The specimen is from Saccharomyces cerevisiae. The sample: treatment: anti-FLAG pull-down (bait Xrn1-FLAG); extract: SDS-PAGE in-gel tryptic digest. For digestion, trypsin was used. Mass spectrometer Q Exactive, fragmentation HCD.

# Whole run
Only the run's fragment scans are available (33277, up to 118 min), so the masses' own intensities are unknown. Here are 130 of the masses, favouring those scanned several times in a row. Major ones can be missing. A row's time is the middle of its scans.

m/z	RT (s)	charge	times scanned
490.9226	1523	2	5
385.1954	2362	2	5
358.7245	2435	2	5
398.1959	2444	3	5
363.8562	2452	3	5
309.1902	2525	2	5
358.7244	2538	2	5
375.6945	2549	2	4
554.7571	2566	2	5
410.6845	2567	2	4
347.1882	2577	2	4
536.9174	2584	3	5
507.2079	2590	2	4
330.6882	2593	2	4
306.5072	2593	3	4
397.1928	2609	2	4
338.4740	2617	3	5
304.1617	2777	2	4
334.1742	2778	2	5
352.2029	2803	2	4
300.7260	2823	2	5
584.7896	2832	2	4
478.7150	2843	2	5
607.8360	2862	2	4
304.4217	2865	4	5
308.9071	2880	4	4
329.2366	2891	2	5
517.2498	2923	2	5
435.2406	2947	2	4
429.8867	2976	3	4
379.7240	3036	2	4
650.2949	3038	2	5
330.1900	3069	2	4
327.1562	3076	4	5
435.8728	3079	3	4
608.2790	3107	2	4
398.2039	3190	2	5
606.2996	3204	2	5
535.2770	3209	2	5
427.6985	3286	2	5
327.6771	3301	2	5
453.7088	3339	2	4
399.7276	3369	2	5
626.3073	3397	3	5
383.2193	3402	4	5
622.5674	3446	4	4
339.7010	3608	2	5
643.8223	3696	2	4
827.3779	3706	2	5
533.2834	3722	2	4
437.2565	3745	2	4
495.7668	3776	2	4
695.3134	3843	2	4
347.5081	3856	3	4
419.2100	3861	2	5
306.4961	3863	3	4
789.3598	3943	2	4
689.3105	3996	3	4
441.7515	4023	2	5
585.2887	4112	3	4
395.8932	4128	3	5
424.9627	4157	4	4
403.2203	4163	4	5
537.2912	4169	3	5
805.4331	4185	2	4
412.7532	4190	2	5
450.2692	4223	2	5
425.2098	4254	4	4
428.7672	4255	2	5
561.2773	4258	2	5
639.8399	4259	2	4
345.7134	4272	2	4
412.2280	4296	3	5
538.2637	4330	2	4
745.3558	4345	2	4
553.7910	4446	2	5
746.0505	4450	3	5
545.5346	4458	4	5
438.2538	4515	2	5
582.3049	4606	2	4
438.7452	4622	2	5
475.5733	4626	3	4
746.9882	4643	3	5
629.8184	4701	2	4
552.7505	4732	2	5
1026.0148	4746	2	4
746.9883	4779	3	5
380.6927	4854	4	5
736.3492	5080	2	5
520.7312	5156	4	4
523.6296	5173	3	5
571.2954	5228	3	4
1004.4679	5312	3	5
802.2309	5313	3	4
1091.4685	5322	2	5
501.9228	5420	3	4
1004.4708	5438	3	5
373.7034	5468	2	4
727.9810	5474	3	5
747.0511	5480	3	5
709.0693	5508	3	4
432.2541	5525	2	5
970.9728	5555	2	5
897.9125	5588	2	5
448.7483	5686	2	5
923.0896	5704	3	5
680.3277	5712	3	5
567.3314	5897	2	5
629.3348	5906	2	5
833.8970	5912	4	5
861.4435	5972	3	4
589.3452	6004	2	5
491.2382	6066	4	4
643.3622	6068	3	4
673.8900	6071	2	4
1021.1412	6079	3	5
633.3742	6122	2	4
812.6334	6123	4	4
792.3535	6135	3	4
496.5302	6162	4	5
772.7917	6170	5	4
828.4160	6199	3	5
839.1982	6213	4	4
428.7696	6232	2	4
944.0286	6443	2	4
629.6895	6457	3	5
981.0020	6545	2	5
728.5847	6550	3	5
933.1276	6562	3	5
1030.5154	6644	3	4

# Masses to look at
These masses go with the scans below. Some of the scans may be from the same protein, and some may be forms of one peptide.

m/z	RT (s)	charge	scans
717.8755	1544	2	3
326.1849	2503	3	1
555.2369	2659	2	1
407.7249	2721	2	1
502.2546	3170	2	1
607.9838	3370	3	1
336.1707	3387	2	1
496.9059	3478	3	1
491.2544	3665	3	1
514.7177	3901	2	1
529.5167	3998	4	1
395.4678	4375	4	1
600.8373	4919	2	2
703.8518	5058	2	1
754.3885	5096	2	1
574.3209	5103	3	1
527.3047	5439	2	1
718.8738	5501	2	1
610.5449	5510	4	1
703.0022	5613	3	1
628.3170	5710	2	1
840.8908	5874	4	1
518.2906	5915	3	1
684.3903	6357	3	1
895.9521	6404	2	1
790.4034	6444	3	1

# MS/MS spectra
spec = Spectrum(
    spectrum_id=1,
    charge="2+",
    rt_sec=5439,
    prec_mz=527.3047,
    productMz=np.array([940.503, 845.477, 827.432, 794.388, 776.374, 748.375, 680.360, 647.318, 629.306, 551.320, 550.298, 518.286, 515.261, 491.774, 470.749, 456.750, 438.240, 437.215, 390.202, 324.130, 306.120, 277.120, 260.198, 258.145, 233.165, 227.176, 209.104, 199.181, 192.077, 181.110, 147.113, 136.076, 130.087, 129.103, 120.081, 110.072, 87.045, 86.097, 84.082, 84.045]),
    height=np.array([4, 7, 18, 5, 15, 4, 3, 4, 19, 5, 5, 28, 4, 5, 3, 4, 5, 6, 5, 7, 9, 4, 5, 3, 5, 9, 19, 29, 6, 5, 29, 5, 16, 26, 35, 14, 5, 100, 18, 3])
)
Leading candidate: IIFEIYQK
Match confidence: near certain
Alternatives: -
Protein: Nonsense-mediated mRNA decay protein 5 (NMD5, P46970)
Peak identities:
- immonium E-H2O, 84.045
- immonium K-NH3, 84.082
- immonium L/I, 86.097
- immonium F, 120.081
- y1-H2O, 129.103
- y1-NH3, 130.087
- immonium Y, 136.076
- y1, 147.113
- a2, 199.181
- b2, 227.176
- y2-NH3, 258.145
- internal-FE, 277.120
- internal-IFE, 390.202
- y3, 438.240
- y4, 551.320
- y5, 680.360
- y6, 827.432

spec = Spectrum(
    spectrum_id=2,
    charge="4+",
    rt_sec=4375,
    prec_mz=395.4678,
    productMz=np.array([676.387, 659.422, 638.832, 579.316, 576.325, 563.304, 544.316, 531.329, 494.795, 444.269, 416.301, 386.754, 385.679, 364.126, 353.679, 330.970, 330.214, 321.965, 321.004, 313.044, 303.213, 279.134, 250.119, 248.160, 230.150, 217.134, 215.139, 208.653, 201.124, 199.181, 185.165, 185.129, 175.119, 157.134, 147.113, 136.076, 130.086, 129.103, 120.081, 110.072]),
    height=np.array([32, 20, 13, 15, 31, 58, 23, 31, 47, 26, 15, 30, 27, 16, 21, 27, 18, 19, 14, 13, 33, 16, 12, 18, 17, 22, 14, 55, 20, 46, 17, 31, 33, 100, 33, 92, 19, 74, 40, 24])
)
Leading candidate: ALENYTDIKDIKR
Match confidence: near certain
Alternatives: -
Protein: Clathrin heavy chain (CHC1, P22137)
Peak identities:
- immonium Y, 136.076
- a2, 157.134
- y1, 175.119
- b2, 185.129
- y3²⁺, 208.653
- y2, 303.213
- y5²⁺, 330.214
- y6²⁺, 386.754
- y3, 416.301
- y7²⁺, 444.269
- y8²⁺, 494.795
- y4, 531.329
- y9²⁺, 576.325
- b11²⁺, 638.832
- y5, 659.422

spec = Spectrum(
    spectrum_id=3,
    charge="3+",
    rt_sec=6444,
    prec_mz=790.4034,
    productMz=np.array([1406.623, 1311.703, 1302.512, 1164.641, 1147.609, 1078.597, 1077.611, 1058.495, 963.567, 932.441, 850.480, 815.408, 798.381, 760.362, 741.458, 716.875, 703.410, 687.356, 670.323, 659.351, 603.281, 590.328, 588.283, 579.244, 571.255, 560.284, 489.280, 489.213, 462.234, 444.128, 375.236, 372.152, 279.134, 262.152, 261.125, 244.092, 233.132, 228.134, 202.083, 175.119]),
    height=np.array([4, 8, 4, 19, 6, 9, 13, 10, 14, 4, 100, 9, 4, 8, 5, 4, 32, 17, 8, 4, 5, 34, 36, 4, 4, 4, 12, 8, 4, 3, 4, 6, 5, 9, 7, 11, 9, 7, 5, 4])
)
Leading candidate: M[+15.9949]LNNVVQDQFSNIFLTNISR
Match confidence: near certain
Alternatives: -
Protein: U3 small nucleolar RNA-associated protein 22 (UTP22, P53254)
Peak identities:
- y1, 175.119
- internal-SN, 202.083
- internal-LN, 228.134
- a2, 233.132
- internal-QD, 244.092
- b2, 261.125
- y2, 262.152
- internal-QDQ, 372.152
- y3, 375.236
- internal-FSNI, 462.234
- b4, 489.213
- y4, 489.280
- a5, 560.284
- b5-NH3, 571.255
- b5, 588.283
- y5, 590.328
- a6, 659.351
- b6-NH3, 670.323
- b6, 687.356
- y6, 703.410
- b7-NH3, 798.381
- b7, 815.408
- y7, 850.480
- y8, 963.567
- b9, 1058.495
- y9, 1077.611
- y10-NH3, 1147.609
- y10, 1164.641
- y11, 1311.703

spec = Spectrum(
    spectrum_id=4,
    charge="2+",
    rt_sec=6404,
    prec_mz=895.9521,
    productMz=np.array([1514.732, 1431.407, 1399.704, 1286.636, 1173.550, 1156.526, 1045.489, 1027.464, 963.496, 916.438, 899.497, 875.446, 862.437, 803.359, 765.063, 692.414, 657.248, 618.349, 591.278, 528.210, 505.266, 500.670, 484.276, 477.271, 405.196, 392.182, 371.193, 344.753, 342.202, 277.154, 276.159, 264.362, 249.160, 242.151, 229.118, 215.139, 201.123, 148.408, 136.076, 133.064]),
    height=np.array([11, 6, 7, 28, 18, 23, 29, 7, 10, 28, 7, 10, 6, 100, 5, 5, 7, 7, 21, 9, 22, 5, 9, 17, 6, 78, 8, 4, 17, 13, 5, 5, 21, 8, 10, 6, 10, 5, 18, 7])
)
Leading candidate: LYDILQEIPDWEEK
Match confidence: near certain
Alternatives: -
Protein: U3 small nucleolar RNA-associated protein 22 (UTP22, P53254)
Peak identities:
- immonium Y, 136.076
- internal-DI-CO, 201.123
- internal-DI, 229.118
- internal-LQ, 242.151
- a2, 249.160
- y2, 276.159
- b2, 277.154
- internal-DIL, 342.202
- internal-LQE, 371.193
- b3, 392.182
- y3, 405.196
- a4, 477.271
- internal-ILQE, 484.276
- b4, 505.266
- internal-PDWE, 528.210
- y4, 591.278
- b5, 618.349
- internal-PDWEE, 657.248
- y6, 803.359
- b7, 875.446
- y7, 916.438
- y8-H2O, 1027.464
- y8, 1045.489
- y9-NH3, 1156.526
- y9, 1173.550
- y10, 1286.636
- y11, 1399.704
- y12, 1514.732

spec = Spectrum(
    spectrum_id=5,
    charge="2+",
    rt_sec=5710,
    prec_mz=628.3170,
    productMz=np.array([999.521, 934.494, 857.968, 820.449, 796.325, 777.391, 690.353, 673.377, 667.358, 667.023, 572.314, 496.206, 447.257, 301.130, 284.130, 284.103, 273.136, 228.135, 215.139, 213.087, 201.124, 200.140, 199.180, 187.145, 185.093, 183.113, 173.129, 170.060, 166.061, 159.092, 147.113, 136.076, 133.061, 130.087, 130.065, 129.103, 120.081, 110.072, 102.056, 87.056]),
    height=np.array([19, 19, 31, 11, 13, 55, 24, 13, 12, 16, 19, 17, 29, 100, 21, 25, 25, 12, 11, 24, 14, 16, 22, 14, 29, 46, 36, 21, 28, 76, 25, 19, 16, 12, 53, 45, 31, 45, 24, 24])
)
Leading candidate: unassigned

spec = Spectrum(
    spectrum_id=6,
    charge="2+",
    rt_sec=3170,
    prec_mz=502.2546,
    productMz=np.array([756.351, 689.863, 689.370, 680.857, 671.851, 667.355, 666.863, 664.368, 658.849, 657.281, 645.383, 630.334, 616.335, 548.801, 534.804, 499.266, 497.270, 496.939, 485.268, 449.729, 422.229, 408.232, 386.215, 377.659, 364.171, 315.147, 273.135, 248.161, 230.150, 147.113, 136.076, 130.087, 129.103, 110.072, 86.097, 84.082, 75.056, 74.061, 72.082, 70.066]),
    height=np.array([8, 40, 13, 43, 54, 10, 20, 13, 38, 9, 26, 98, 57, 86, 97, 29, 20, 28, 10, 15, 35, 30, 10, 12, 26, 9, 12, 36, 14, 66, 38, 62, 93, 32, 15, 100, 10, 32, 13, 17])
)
Leading candidate: HYC[+57.0215]PVVTK
Match confidence: very likely
Alternatives: -
Protein: Nucleolar complex-associated protein 3 (NOC3, Q07896)
Peak identities:
- immonium P, 70.066
- immonium V, 72.082
- immonium T, 74.061
- immonium K-NH3, 84.082
- immonium H, 110.072
- y1-H2O, 129.103
- y1-NH3, 130.087
- immonium Y, 136.076
- y1, 147.113
- y2-H2O, 230.150
- y2, 248.161
- a2, 273.135
- b5, 657.281
- b6, 756.351

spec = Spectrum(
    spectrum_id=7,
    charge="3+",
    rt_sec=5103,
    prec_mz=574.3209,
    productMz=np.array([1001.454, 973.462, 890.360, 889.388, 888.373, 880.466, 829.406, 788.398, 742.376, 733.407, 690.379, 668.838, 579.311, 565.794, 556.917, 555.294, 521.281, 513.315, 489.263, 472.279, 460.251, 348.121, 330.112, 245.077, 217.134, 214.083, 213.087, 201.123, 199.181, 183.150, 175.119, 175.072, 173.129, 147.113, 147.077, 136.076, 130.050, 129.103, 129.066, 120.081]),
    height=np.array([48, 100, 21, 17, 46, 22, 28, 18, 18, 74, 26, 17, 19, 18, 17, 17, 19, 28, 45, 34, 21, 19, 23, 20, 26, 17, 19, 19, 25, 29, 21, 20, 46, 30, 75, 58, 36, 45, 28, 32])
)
Leading candidate: unassigned

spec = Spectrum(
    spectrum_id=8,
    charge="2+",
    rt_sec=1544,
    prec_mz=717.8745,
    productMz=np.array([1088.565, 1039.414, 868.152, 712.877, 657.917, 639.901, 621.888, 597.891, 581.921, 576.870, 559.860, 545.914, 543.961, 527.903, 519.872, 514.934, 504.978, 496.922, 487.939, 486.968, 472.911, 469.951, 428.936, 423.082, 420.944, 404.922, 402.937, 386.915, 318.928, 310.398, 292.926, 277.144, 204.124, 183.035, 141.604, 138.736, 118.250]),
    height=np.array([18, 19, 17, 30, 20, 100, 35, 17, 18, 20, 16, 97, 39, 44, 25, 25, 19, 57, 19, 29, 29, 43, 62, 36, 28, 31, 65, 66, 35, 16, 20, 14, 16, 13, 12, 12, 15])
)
Leading candidate: not identified

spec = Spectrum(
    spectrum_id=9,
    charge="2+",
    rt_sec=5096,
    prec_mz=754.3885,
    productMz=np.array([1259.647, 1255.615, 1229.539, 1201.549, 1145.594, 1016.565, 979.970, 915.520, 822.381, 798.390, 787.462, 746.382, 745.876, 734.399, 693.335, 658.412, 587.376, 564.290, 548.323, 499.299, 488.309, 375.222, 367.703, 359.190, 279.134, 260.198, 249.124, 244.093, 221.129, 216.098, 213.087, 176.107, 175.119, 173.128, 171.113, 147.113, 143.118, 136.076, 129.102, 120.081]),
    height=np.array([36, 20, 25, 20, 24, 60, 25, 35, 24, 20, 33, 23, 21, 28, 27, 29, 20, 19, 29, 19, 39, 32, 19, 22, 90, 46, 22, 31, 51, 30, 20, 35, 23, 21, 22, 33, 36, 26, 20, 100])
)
Leading candidate: FTNETQEAVLDLK
Match confidence: near certain
Alternatives: -
Protein: Coatomer subunit gamma (SEC21, P32074)
Peak identities:
- immonium F, 120.081
- y1-H2O, 129.102
- internal-AV-CO, 143.118
- y1, 147.113
- internal-AV, 171.113
- internal-TN, 216.098
- a2, 221.129
- internal-NE, 244.093
- b2, 249.124
- y2, 260.198
- y3, 375.222
- y4, 488.309
- y5, 587.376
- y6, 658.412
- precursor-NH3²⁺, 745.876
- precursor-NH3²⁺ M+1, 746.382
- y7, 787.462
- y8, 915.520
- y9, 1016.565
- y10, 1145.594
- y11, 1259.647

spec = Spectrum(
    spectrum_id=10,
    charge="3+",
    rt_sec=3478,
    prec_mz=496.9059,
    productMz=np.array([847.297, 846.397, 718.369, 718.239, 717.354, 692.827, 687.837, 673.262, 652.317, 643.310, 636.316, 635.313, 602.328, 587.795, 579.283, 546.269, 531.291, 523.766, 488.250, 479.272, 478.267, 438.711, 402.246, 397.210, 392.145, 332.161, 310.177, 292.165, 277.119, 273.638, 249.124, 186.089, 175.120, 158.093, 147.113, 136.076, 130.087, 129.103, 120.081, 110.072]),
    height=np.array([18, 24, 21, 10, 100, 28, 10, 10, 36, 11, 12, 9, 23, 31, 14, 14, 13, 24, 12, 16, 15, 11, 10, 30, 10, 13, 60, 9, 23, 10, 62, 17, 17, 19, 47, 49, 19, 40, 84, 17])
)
Leading candidate: NAEQAVSAEERER
Match confidence: near certain
Alternatives: -
Protein: Nucleolar complex-associated protein 3 (NOC3, Q07896)
Peak identities:
- a2, 158.093
- y1, 175.120
- b2, 186.089
- y7²⁺, 438.711
- y8²⁺, 488.250
- y9²⁺, 523.766
- y10-NH3²⁺, 579.283
- y10²⁺, 587.795
- y11-H2O²⁺, 643.310
- y11²⁺, 652.317
- y12²⁺, 687.837

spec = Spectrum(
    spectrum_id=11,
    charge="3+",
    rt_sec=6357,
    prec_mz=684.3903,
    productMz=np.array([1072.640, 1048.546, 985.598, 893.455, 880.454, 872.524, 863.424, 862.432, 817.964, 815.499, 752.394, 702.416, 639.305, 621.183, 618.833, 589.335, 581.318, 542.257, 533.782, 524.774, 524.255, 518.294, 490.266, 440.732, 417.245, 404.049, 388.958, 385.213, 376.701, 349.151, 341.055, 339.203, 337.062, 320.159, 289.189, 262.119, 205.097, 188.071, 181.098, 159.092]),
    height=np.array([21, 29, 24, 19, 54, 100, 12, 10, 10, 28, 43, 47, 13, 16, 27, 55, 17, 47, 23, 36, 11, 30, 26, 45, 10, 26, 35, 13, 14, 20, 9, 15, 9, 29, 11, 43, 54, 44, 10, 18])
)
Leading candidate: TPSNAAPIQVSLGILATQAAK
Match confidence: likely
Alternatives: PTSNAAPIQVSLGILATQAAK (long shot)
Protein: Nucleolar complex-associated protein 3 (NOC3, Q07896), if the peptide is right
Peak identities (first sequence):
- b2-H2O, 181.098
- y3, 289.189
- internal-PIQ, 339.203
- y4, 417.245
- y5, 518.294
- b6-H2O, 524.255
- b6, 542.257
- y6, 589.335
- b7, 639.305
- y7, 702.416
- b8, 752.394
- y8, 815.499
- b9-H2O, 862.432
- b9-NH3, 863.424
- y9, 872.524
- b9, 880.454
- y10, 985.598
- b11-H2O, 1048.546
- y11, 1072.640

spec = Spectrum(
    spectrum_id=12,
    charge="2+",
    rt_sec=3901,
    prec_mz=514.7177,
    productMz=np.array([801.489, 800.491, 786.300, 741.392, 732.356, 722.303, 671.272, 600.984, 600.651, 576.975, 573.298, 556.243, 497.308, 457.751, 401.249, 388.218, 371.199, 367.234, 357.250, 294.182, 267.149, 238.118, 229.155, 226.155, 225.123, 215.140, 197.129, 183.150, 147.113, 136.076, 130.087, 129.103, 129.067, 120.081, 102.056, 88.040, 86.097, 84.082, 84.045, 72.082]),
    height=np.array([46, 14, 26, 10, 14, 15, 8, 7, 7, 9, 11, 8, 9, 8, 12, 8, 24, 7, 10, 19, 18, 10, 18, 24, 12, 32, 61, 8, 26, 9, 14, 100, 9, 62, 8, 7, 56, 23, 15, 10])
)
Leading candidate: EIDDM[+15.9949]DFK
Match confidence: near certain
Alternatives: -
Protein: Pre-rRNA-processing protein ESF1 (ESF1, Q06344)
Peak identities:
- immonium E-H2O, 84.045
- immonium K-NH3, 84.082
- immonium L/I, 86.097
- immonium D, 88.040
- a1, 102.056
- immonium F, 120.081
- y1-H2O, 129.103
- y1-NH3, 130.087
- y1, 147.113
- a2, 215.140
- b2-H2O, 225.123
- y2, 294.182
- y4, 556.243
- y5, 671.272
- y6-CH4SO, 722.303
- y6, 786.300

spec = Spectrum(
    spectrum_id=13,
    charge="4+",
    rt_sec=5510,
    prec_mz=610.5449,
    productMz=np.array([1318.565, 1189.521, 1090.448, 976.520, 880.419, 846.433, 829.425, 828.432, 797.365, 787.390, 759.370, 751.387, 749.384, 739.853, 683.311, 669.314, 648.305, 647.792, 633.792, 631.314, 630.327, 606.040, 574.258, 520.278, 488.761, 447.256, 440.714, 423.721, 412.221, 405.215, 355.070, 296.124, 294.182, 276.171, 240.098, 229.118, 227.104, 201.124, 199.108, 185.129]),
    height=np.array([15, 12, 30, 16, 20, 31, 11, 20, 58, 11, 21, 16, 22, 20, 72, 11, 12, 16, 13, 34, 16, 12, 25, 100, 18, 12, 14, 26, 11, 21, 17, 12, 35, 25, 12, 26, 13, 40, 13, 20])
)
Leading candidate: FKEVFEDHDFAIDPTQPEFK
Match confidence: near certain
Alternatives: -
Protein: Pre-rRNA-processing protein ESF1 (ESF1, Q06344)
Peak identities:
- internal-AI, 185.129
- internal-PT, 199.108
- internal-EV-CO, 201.124
- internal-PE, 227.104
- internal-EV, 229.118
- b2, 276.171
- y2, 294.182
- b3, 405.215
- y7²⁺, 423.721
- y4, 520.278
- b9²⁺, 574.258
- precursor-H2O⁴⁺, 606.040
- y5-H2O, 630.327
- y5-NH3, 631.314
- b10²⁺, 647.792
- b11²⁺, 683.311
- b12²⁺, 739.853
- y6, 749.384
- b13²⁺, 797.365
- y7-H2O, 828.432
- y7, 846.433

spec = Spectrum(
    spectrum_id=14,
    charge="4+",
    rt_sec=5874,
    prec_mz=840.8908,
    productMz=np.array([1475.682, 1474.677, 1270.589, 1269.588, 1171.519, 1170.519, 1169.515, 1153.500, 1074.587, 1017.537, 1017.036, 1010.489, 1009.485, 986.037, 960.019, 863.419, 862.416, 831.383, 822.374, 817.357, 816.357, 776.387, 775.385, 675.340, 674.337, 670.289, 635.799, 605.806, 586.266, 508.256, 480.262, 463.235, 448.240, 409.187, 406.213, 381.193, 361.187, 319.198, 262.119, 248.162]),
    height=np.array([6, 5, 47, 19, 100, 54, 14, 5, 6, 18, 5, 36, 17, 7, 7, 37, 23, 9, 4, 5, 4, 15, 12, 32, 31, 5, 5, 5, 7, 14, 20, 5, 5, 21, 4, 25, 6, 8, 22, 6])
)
Leading candidate: unassigned

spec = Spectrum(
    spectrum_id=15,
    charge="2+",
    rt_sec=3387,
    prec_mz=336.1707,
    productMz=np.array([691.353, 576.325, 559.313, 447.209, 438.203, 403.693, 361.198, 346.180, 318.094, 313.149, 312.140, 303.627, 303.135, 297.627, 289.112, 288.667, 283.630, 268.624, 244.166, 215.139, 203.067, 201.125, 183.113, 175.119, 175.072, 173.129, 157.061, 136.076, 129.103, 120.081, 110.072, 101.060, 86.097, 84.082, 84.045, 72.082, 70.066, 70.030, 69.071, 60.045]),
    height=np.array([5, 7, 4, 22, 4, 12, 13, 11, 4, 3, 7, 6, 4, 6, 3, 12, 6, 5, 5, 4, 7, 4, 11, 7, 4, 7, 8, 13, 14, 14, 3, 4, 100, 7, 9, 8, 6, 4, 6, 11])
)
Leading candidate: unassigned

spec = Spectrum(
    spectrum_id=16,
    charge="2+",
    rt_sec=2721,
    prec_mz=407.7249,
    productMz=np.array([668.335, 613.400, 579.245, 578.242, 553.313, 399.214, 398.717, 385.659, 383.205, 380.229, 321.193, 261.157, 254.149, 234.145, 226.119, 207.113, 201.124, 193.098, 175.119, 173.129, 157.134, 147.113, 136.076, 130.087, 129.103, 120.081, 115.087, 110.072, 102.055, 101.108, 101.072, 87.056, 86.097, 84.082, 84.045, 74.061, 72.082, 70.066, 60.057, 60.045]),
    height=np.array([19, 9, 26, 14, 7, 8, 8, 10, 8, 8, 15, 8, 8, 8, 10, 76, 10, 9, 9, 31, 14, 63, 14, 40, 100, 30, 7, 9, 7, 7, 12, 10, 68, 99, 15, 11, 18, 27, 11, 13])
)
Leading candidate: RPELGDK
Match confidence: very likely
Alternatives: -
Protein: DNA-directed RNA polymerase III subunit RPC2 (RET1, P22276)
Peak identities:
- immonium P, 70.066
- immonium E-H2O, 84.045
- immonium K-NH3, 84.082
- immonium L/I, 86.097
- immonium K, 101.108
- immonium E, 102.055
- y1-H2O, 129.103
- y1-NH3, 130.087
- y1, 147.113
- b3, 383.205
- precursor-H2O²⁺, 398.717
- precursor-NH3²⁺, 399.214
- b5, 553.313
- b6, 668.335

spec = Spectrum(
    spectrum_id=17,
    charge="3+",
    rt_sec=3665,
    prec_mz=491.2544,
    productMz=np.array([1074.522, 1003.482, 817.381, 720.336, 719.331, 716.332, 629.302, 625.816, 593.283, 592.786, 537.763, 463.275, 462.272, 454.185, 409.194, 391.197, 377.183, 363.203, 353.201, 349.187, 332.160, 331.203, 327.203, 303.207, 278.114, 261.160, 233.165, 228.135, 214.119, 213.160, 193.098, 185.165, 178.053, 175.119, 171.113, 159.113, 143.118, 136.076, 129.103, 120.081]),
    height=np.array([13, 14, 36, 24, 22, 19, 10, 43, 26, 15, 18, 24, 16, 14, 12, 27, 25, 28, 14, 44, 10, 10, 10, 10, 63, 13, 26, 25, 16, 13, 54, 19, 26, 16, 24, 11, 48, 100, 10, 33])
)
Leading candidate: GIVQASVTSSTHER
Match confidence: near certain
Alternatives: -
Protein: DNA-directed RNA polymerase III subunit RPC2 (RET1, P22276)
Peak identities:
- a2, 143.118
- b2, 171.113
- y1, 175.119
- y7²⁺, 409.194
- y10²⁺, 537.763
- y11-H2O²⁺, 592.786
- y11-NH3²⁺, 593.283
- y5, 629.302
- y6, 716.332
- y7, 817.381
- y9, 1003.482
- y10, 1074.522

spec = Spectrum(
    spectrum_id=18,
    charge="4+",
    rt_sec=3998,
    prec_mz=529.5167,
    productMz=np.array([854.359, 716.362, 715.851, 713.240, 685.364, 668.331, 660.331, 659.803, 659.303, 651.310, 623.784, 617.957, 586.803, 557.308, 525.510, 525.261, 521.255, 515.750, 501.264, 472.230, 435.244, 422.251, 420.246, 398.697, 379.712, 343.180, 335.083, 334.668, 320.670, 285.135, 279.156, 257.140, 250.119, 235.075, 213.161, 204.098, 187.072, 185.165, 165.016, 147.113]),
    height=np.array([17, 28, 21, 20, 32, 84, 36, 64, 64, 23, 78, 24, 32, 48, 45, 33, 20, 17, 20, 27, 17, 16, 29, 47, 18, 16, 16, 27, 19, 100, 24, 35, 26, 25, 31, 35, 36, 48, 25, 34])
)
Leading candidate: NYRPHQFSTDALQHSSVK
Match confidence: near certain
Alternatives: -
Protein: Pre-rRNA-processing protein ESF1 (ESF1, Q06344)
Peak identities:
- y1, 147.113
- internal-DA, 187.072
- a2, 250.119
- y5²⁺, 279.156
- b5²⁺, 334.668
- y6²⁺, 343.180
- b6²⁺, 398.697
- y4, 420.246
- y8²⁺, 435.244
- b7²⁺, 472.230
- b8²⁺, 515.750
- precursor-NH3⁴⁺, 525.261
- precursor-NH3⁴⁺ M+1, 525.510
- y5, 557.308
- y11²⁺, 586.803
- b10²⁺, 623.784
- b5-NH3, 651.310
- b11²⁺, 659.303
- b11²⁺ M+1, 659.803
- y12²⁺, 660.331
- b5, 668.331
- y6, 685.364
- b12²⁺, 715.851

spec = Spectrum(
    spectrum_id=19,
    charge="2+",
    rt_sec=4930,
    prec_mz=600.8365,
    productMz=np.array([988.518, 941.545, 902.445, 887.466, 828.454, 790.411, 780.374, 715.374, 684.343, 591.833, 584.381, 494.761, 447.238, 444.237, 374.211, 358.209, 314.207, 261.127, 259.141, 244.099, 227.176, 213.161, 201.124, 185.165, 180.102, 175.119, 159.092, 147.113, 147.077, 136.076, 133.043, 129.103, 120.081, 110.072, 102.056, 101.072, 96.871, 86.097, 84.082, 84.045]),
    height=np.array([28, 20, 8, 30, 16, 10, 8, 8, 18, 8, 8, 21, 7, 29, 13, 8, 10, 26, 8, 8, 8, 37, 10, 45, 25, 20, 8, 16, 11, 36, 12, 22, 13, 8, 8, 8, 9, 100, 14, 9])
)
Leading candidate: IVTPC[+57.0215]QELLK
Match confidence: very likely
Alternatives: -
Protein: Reduced viability upon starvation protein 167 (RVS167, P39743)
Peak identities:
- immonium E-H2O, 84.045
- immonium K-NH3, 84.082
- immonium L/I, 86.097
- immonium Q, 101.072
- immonium E, 102.056
- y1-H2O, 129.103
- immonium C(cam), 133.043
- y1, 147.113
- a2, 185.165
- internal-VT, 201.124
- b2, 213.161
- internal-LL, 227.176
- b3, 314.207
- y7²⁺, 444.237
- y8²⁺, 494.761
- precursor-H2O²⁺, 591.833
- y6, 790.411
- y7, 887.466
- y8, 988.518

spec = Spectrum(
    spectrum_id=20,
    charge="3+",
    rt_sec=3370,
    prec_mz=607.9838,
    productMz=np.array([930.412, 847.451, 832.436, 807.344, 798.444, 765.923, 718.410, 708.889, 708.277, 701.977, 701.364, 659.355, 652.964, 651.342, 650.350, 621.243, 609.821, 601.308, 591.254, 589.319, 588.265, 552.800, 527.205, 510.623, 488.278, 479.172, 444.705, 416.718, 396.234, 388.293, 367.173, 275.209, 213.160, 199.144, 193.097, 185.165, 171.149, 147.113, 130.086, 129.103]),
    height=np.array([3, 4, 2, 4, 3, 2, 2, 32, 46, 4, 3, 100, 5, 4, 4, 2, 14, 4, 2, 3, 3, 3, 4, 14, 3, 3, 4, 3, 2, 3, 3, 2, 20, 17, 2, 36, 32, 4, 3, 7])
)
Leading candidate: no reliable match

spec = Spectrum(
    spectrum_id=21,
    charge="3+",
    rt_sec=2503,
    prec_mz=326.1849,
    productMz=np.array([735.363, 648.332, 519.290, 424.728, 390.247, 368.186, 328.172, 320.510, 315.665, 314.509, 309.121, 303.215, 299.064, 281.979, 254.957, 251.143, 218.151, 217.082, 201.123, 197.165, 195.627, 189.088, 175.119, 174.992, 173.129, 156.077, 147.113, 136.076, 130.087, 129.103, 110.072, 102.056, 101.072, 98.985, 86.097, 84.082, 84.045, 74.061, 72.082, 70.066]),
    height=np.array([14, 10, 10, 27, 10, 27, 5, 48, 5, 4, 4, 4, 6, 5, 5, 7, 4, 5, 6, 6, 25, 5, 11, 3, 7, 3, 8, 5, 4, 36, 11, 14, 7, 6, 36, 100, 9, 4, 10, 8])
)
Leading candidate: KLSEESKR
Match confidence: near certain
Alternatives: -
Protein: Reduced viability upon starvation protein 167 (RVS167, P39743)
Peak identities:
- immonium E-H2O, 84.045
- immonium K-NH3, 84.082
- immonium L/I, 86.097
- immonium E, 102.056
- internal-LS-CO, 173.129
- y1, 175.119
- internal-SE-CO, 189.088
- y3²⁺, 195.627
- internal-LS, 201.123
- internal-SE, 217.082
- y4-H2O²⁺, 251.143
- y2, 303.215
- y5-H2O²⁺, 315.665
- precursor-NH3³⁺, 320.510
- y6²⁺, 368.186
- y3, 390.247
- y7²⁺, 424.728
- y4, 519.290
- y5, 648.332
- y6, 735.363

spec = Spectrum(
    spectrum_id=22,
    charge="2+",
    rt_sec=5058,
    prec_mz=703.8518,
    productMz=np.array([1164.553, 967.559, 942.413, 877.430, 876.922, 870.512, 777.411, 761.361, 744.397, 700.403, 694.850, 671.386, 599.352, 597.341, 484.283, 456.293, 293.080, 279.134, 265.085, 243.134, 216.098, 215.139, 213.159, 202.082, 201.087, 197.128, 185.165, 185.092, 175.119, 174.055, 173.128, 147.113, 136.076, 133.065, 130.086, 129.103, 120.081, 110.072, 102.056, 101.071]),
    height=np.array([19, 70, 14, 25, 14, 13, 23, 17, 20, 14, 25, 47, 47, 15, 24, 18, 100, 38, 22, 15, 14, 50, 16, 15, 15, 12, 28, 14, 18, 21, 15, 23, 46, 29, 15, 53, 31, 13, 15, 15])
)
Leading candidate: EIYEQFAHELK
Match confidence: very likely
Alternatives: -
Protein: E3 ubiquitin-protein ligase MAG2 (MAG2, Q06436)
Peak identities:
- immonium Q, 101.071
- a1, 102.056
- immonium H, 110.072
- immonium F, 120.081
- y1-H2O, 129.103
- y1-NH3, 130.086
- immonium Y, 136.076
- y1, 147.113
- a2, 215.139
- b2, 243.134
- y5, 597.341
- precursor-H2O²⁺, 694.850
- y6, 744.397
- y9, 1164.553

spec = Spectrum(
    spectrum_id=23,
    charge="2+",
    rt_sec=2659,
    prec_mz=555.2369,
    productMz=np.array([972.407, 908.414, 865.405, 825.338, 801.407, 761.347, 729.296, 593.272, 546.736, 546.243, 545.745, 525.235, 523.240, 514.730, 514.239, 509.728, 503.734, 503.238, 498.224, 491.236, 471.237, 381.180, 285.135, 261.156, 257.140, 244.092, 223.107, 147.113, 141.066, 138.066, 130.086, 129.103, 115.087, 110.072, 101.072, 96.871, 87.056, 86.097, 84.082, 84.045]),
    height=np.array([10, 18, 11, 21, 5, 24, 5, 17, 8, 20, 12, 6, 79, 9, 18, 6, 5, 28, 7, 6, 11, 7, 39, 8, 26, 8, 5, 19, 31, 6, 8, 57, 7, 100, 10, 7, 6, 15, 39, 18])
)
Leading candidate: HFSENNSM[+15.9949]K
Match confidence: near certain
Alternatives: -
Protein: Coatomer subunit gamma (SEC21, P32074)
Peak identities:
- immonium E-H2O, 84.045
- immonium K-NH3, 84.082
- immonium N, 87.056
- immonium H, 110.072
- y1-H2O, 129.103
- y1-NH3, 130.086
- y1, 147.113
- a2, 257.140
- b2, 285.135
- y3, 381.180
- precursor-CH4SO²⁺, 523.240
- b6, 729.296
- y7-CH4SO, 761.347
- y7, 825.338
- y8-CH4SO, 908.414
- y8, 972.407

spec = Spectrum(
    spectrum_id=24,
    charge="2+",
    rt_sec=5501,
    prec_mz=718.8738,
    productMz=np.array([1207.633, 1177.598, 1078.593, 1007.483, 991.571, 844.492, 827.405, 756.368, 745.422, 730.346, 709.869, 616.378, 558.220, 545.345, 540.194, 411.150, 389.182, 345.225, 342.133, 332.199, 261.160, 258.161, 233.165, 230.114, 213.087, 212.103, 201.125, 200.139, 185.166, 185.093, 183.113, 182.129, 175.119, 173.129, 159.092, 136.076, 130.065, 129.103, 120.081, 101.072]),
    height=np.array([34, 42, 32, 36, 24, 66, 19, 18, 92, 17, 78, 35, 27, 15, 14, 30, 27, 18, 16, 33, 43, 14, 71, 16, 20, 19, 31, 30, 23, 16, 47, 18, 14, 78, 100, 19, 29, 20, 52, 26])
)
Leading candidate: QTESFVEATVLGR
Match confidence: near certain
Alternatives: -
Protein: U3 small nucleolar RNA-associated protein 22 (UTP22, P53254)
Peak identities:
- a1, 101.072
- immonium F, 120.081
- internal-TV-CO, 173.129
- y1, 175.119
- internal-TV-H2O, 183.113
- internal-TV, 201.125
- b2-H2O, 212.103
- b2-NH3, 213.087
- b2, 230.114
- b3-NH3, 342.133
- y3, 345.225
- y5, 545.345
- y6, 616.378
- precursor-H2O²⁺, 709.869
- y7, 745.422
- y8, 844.492
- y10, 1078.593
- y11, 1207.633

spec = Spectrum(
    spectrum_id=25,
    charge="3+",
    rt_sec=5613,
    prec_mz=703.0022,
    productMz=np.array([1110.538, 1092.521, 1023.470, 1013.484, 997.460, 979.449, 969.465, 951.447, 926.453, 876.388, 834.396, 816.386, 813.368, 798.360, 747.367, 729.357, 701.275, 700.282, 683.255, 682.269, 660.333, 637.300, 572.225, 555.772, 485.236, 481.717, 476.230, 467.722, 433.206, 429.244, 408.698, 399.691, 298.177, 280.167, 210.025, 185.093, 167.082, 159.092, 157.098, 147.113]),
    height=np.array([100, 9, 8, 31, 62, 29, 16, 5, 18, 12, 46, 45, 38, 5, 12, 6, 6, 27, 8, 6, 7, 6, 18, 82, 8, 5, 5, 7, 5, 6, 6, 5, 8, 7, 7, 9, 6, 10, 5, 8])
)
Leading candidate: none found

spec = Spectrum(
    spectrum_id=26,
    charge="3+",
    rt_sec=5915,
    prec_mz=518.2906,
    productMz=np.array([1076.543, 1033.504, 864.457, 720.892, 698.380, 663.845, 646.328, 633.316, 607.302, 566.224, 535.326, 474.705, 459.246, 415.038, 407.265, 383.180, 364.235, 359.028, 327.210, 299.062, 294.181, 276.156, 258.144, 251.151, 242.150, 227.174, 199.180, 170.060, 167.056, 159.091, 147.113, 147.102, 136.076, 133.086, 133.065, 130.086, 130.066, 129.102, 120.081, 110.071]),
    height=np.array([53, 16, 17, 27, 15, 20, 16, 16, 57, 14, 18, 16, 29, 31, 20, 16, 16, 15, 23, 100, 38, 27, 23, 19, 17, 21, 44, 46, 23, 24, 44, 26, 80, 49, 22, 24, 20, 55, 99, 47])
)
Leading candidate: ILLHGFSSYQLFK
Match confidence: near certain
Alternatives: -
Protein: U3 small nucleolar RNA-associated protein 22 (UTP22, P53254)
Peak identities:
- immonium H, 110.071
- immonium F, 120.081
- y1-H2O, 129.102
- y1-NH3, 130.086
- immonium Y, 136.076
- y1, 147.113
- a2, 199.180
- b2, 227.174
- internal-QL, 242.150
- internal-LH, 251.151
- y2, 294.181
- internal-LLH, 364.235
- y3, 407.265
- y4, 535.326
- y10²⁺, 607.302
- y11²⁺, 663.845
- y5, 698.380
- y9, 1076.543

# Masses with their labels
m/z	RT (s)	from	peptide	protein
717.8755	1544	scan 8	no label	-
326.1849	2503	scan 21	KLSEESKR	RVS167
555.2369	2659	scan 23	HFSENNSM[+15.9949]K	SEC21
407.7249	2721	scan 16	RPELGDK	RET1
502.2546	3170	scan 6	HYC[+57.0215]PVVTK	NOC3
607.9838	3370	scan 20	no label	-
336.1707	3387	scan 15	no label	-
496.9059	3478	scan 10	NAEQAVSAEERER	NOC3
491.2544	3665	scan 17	GIVQASVTSSTHER	RET1
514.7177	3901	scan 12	EIDDM[+15.9949]DFK	ESF1
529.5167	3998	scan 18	NYRPHQFSTDALQHSSVK	ESF1
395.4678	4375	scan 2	ALENYTDIKDIKR	CHC1
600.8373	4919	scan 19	IVTPC[+57.0215]QELLK	RVS167
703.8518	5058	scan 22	EIYEQFAHELK	MAG2
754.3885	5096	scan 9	FTNETQEAVLDLK	SEC21
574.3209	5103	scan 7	no label	-
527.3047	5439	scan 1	IIFEIYQK	NMD5
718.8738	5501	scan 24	QTESFVEATVLGR	UTP22
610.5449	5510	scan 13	FKEVFEDHDFAIDPTQPEFK	ESF1
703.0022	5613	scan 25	no label	-
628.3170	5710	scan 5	no label	-
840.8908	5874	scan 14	no label	-
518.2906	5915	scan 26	ILLHGFSSYQLFK	UTP22
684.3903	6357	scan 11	TPSNAAPIQVSLGILATQAAK (uncertain)	NOC3, if the peptide is right
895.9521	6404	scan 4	LYDILQEIPDWEEK	UTP22
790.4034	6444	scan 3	M[+15.9949]LNNVVQDQFSNIFLTNISR	UTP22

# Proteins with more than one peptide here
- Scans 3, 4, 24 and 26: 4 peptides of U3 small nucleolar RNA-associated protein 22 (UTP22, P53254). These scans cover residues 131-144, 355-367, 411-423 and 498-517 of its 1237 residues.
- Scans 6 and 10: 2 peptides of Nucleolar complex-associated protein 3 (NOC3, Q07896). These scans cover residues 389-401 and 642-649 of its 663 residues. Scan 11 may belong here too.
- Scans 9 and 23: 2 peptides of Coatomer subunit gamma (SEC21, P32074). These scans cover residues 174-186 and 230-238 of its 935 residues.
- Scans 12, 13 and 18: 3 peptides of Pre-rRNA-processing protein ESF1 (ESF1, Q06344). These scans cover residues 316-333, 355-362 and 550-569 of its 628 residues.
- Scans 16 and 17: 2 peptides of DNA-directed RNA polymerase III subunit RPC2 (RET1, P22276). These scans cover residues 214-227 and 905-911 of its 1149 residues.
- Scans 19 and 21: 2 peptides of Reduced viability upon starvation protein 167 (RVS167, P39743). These scans cover residues 48-55 and 128-137 of its 482 residues.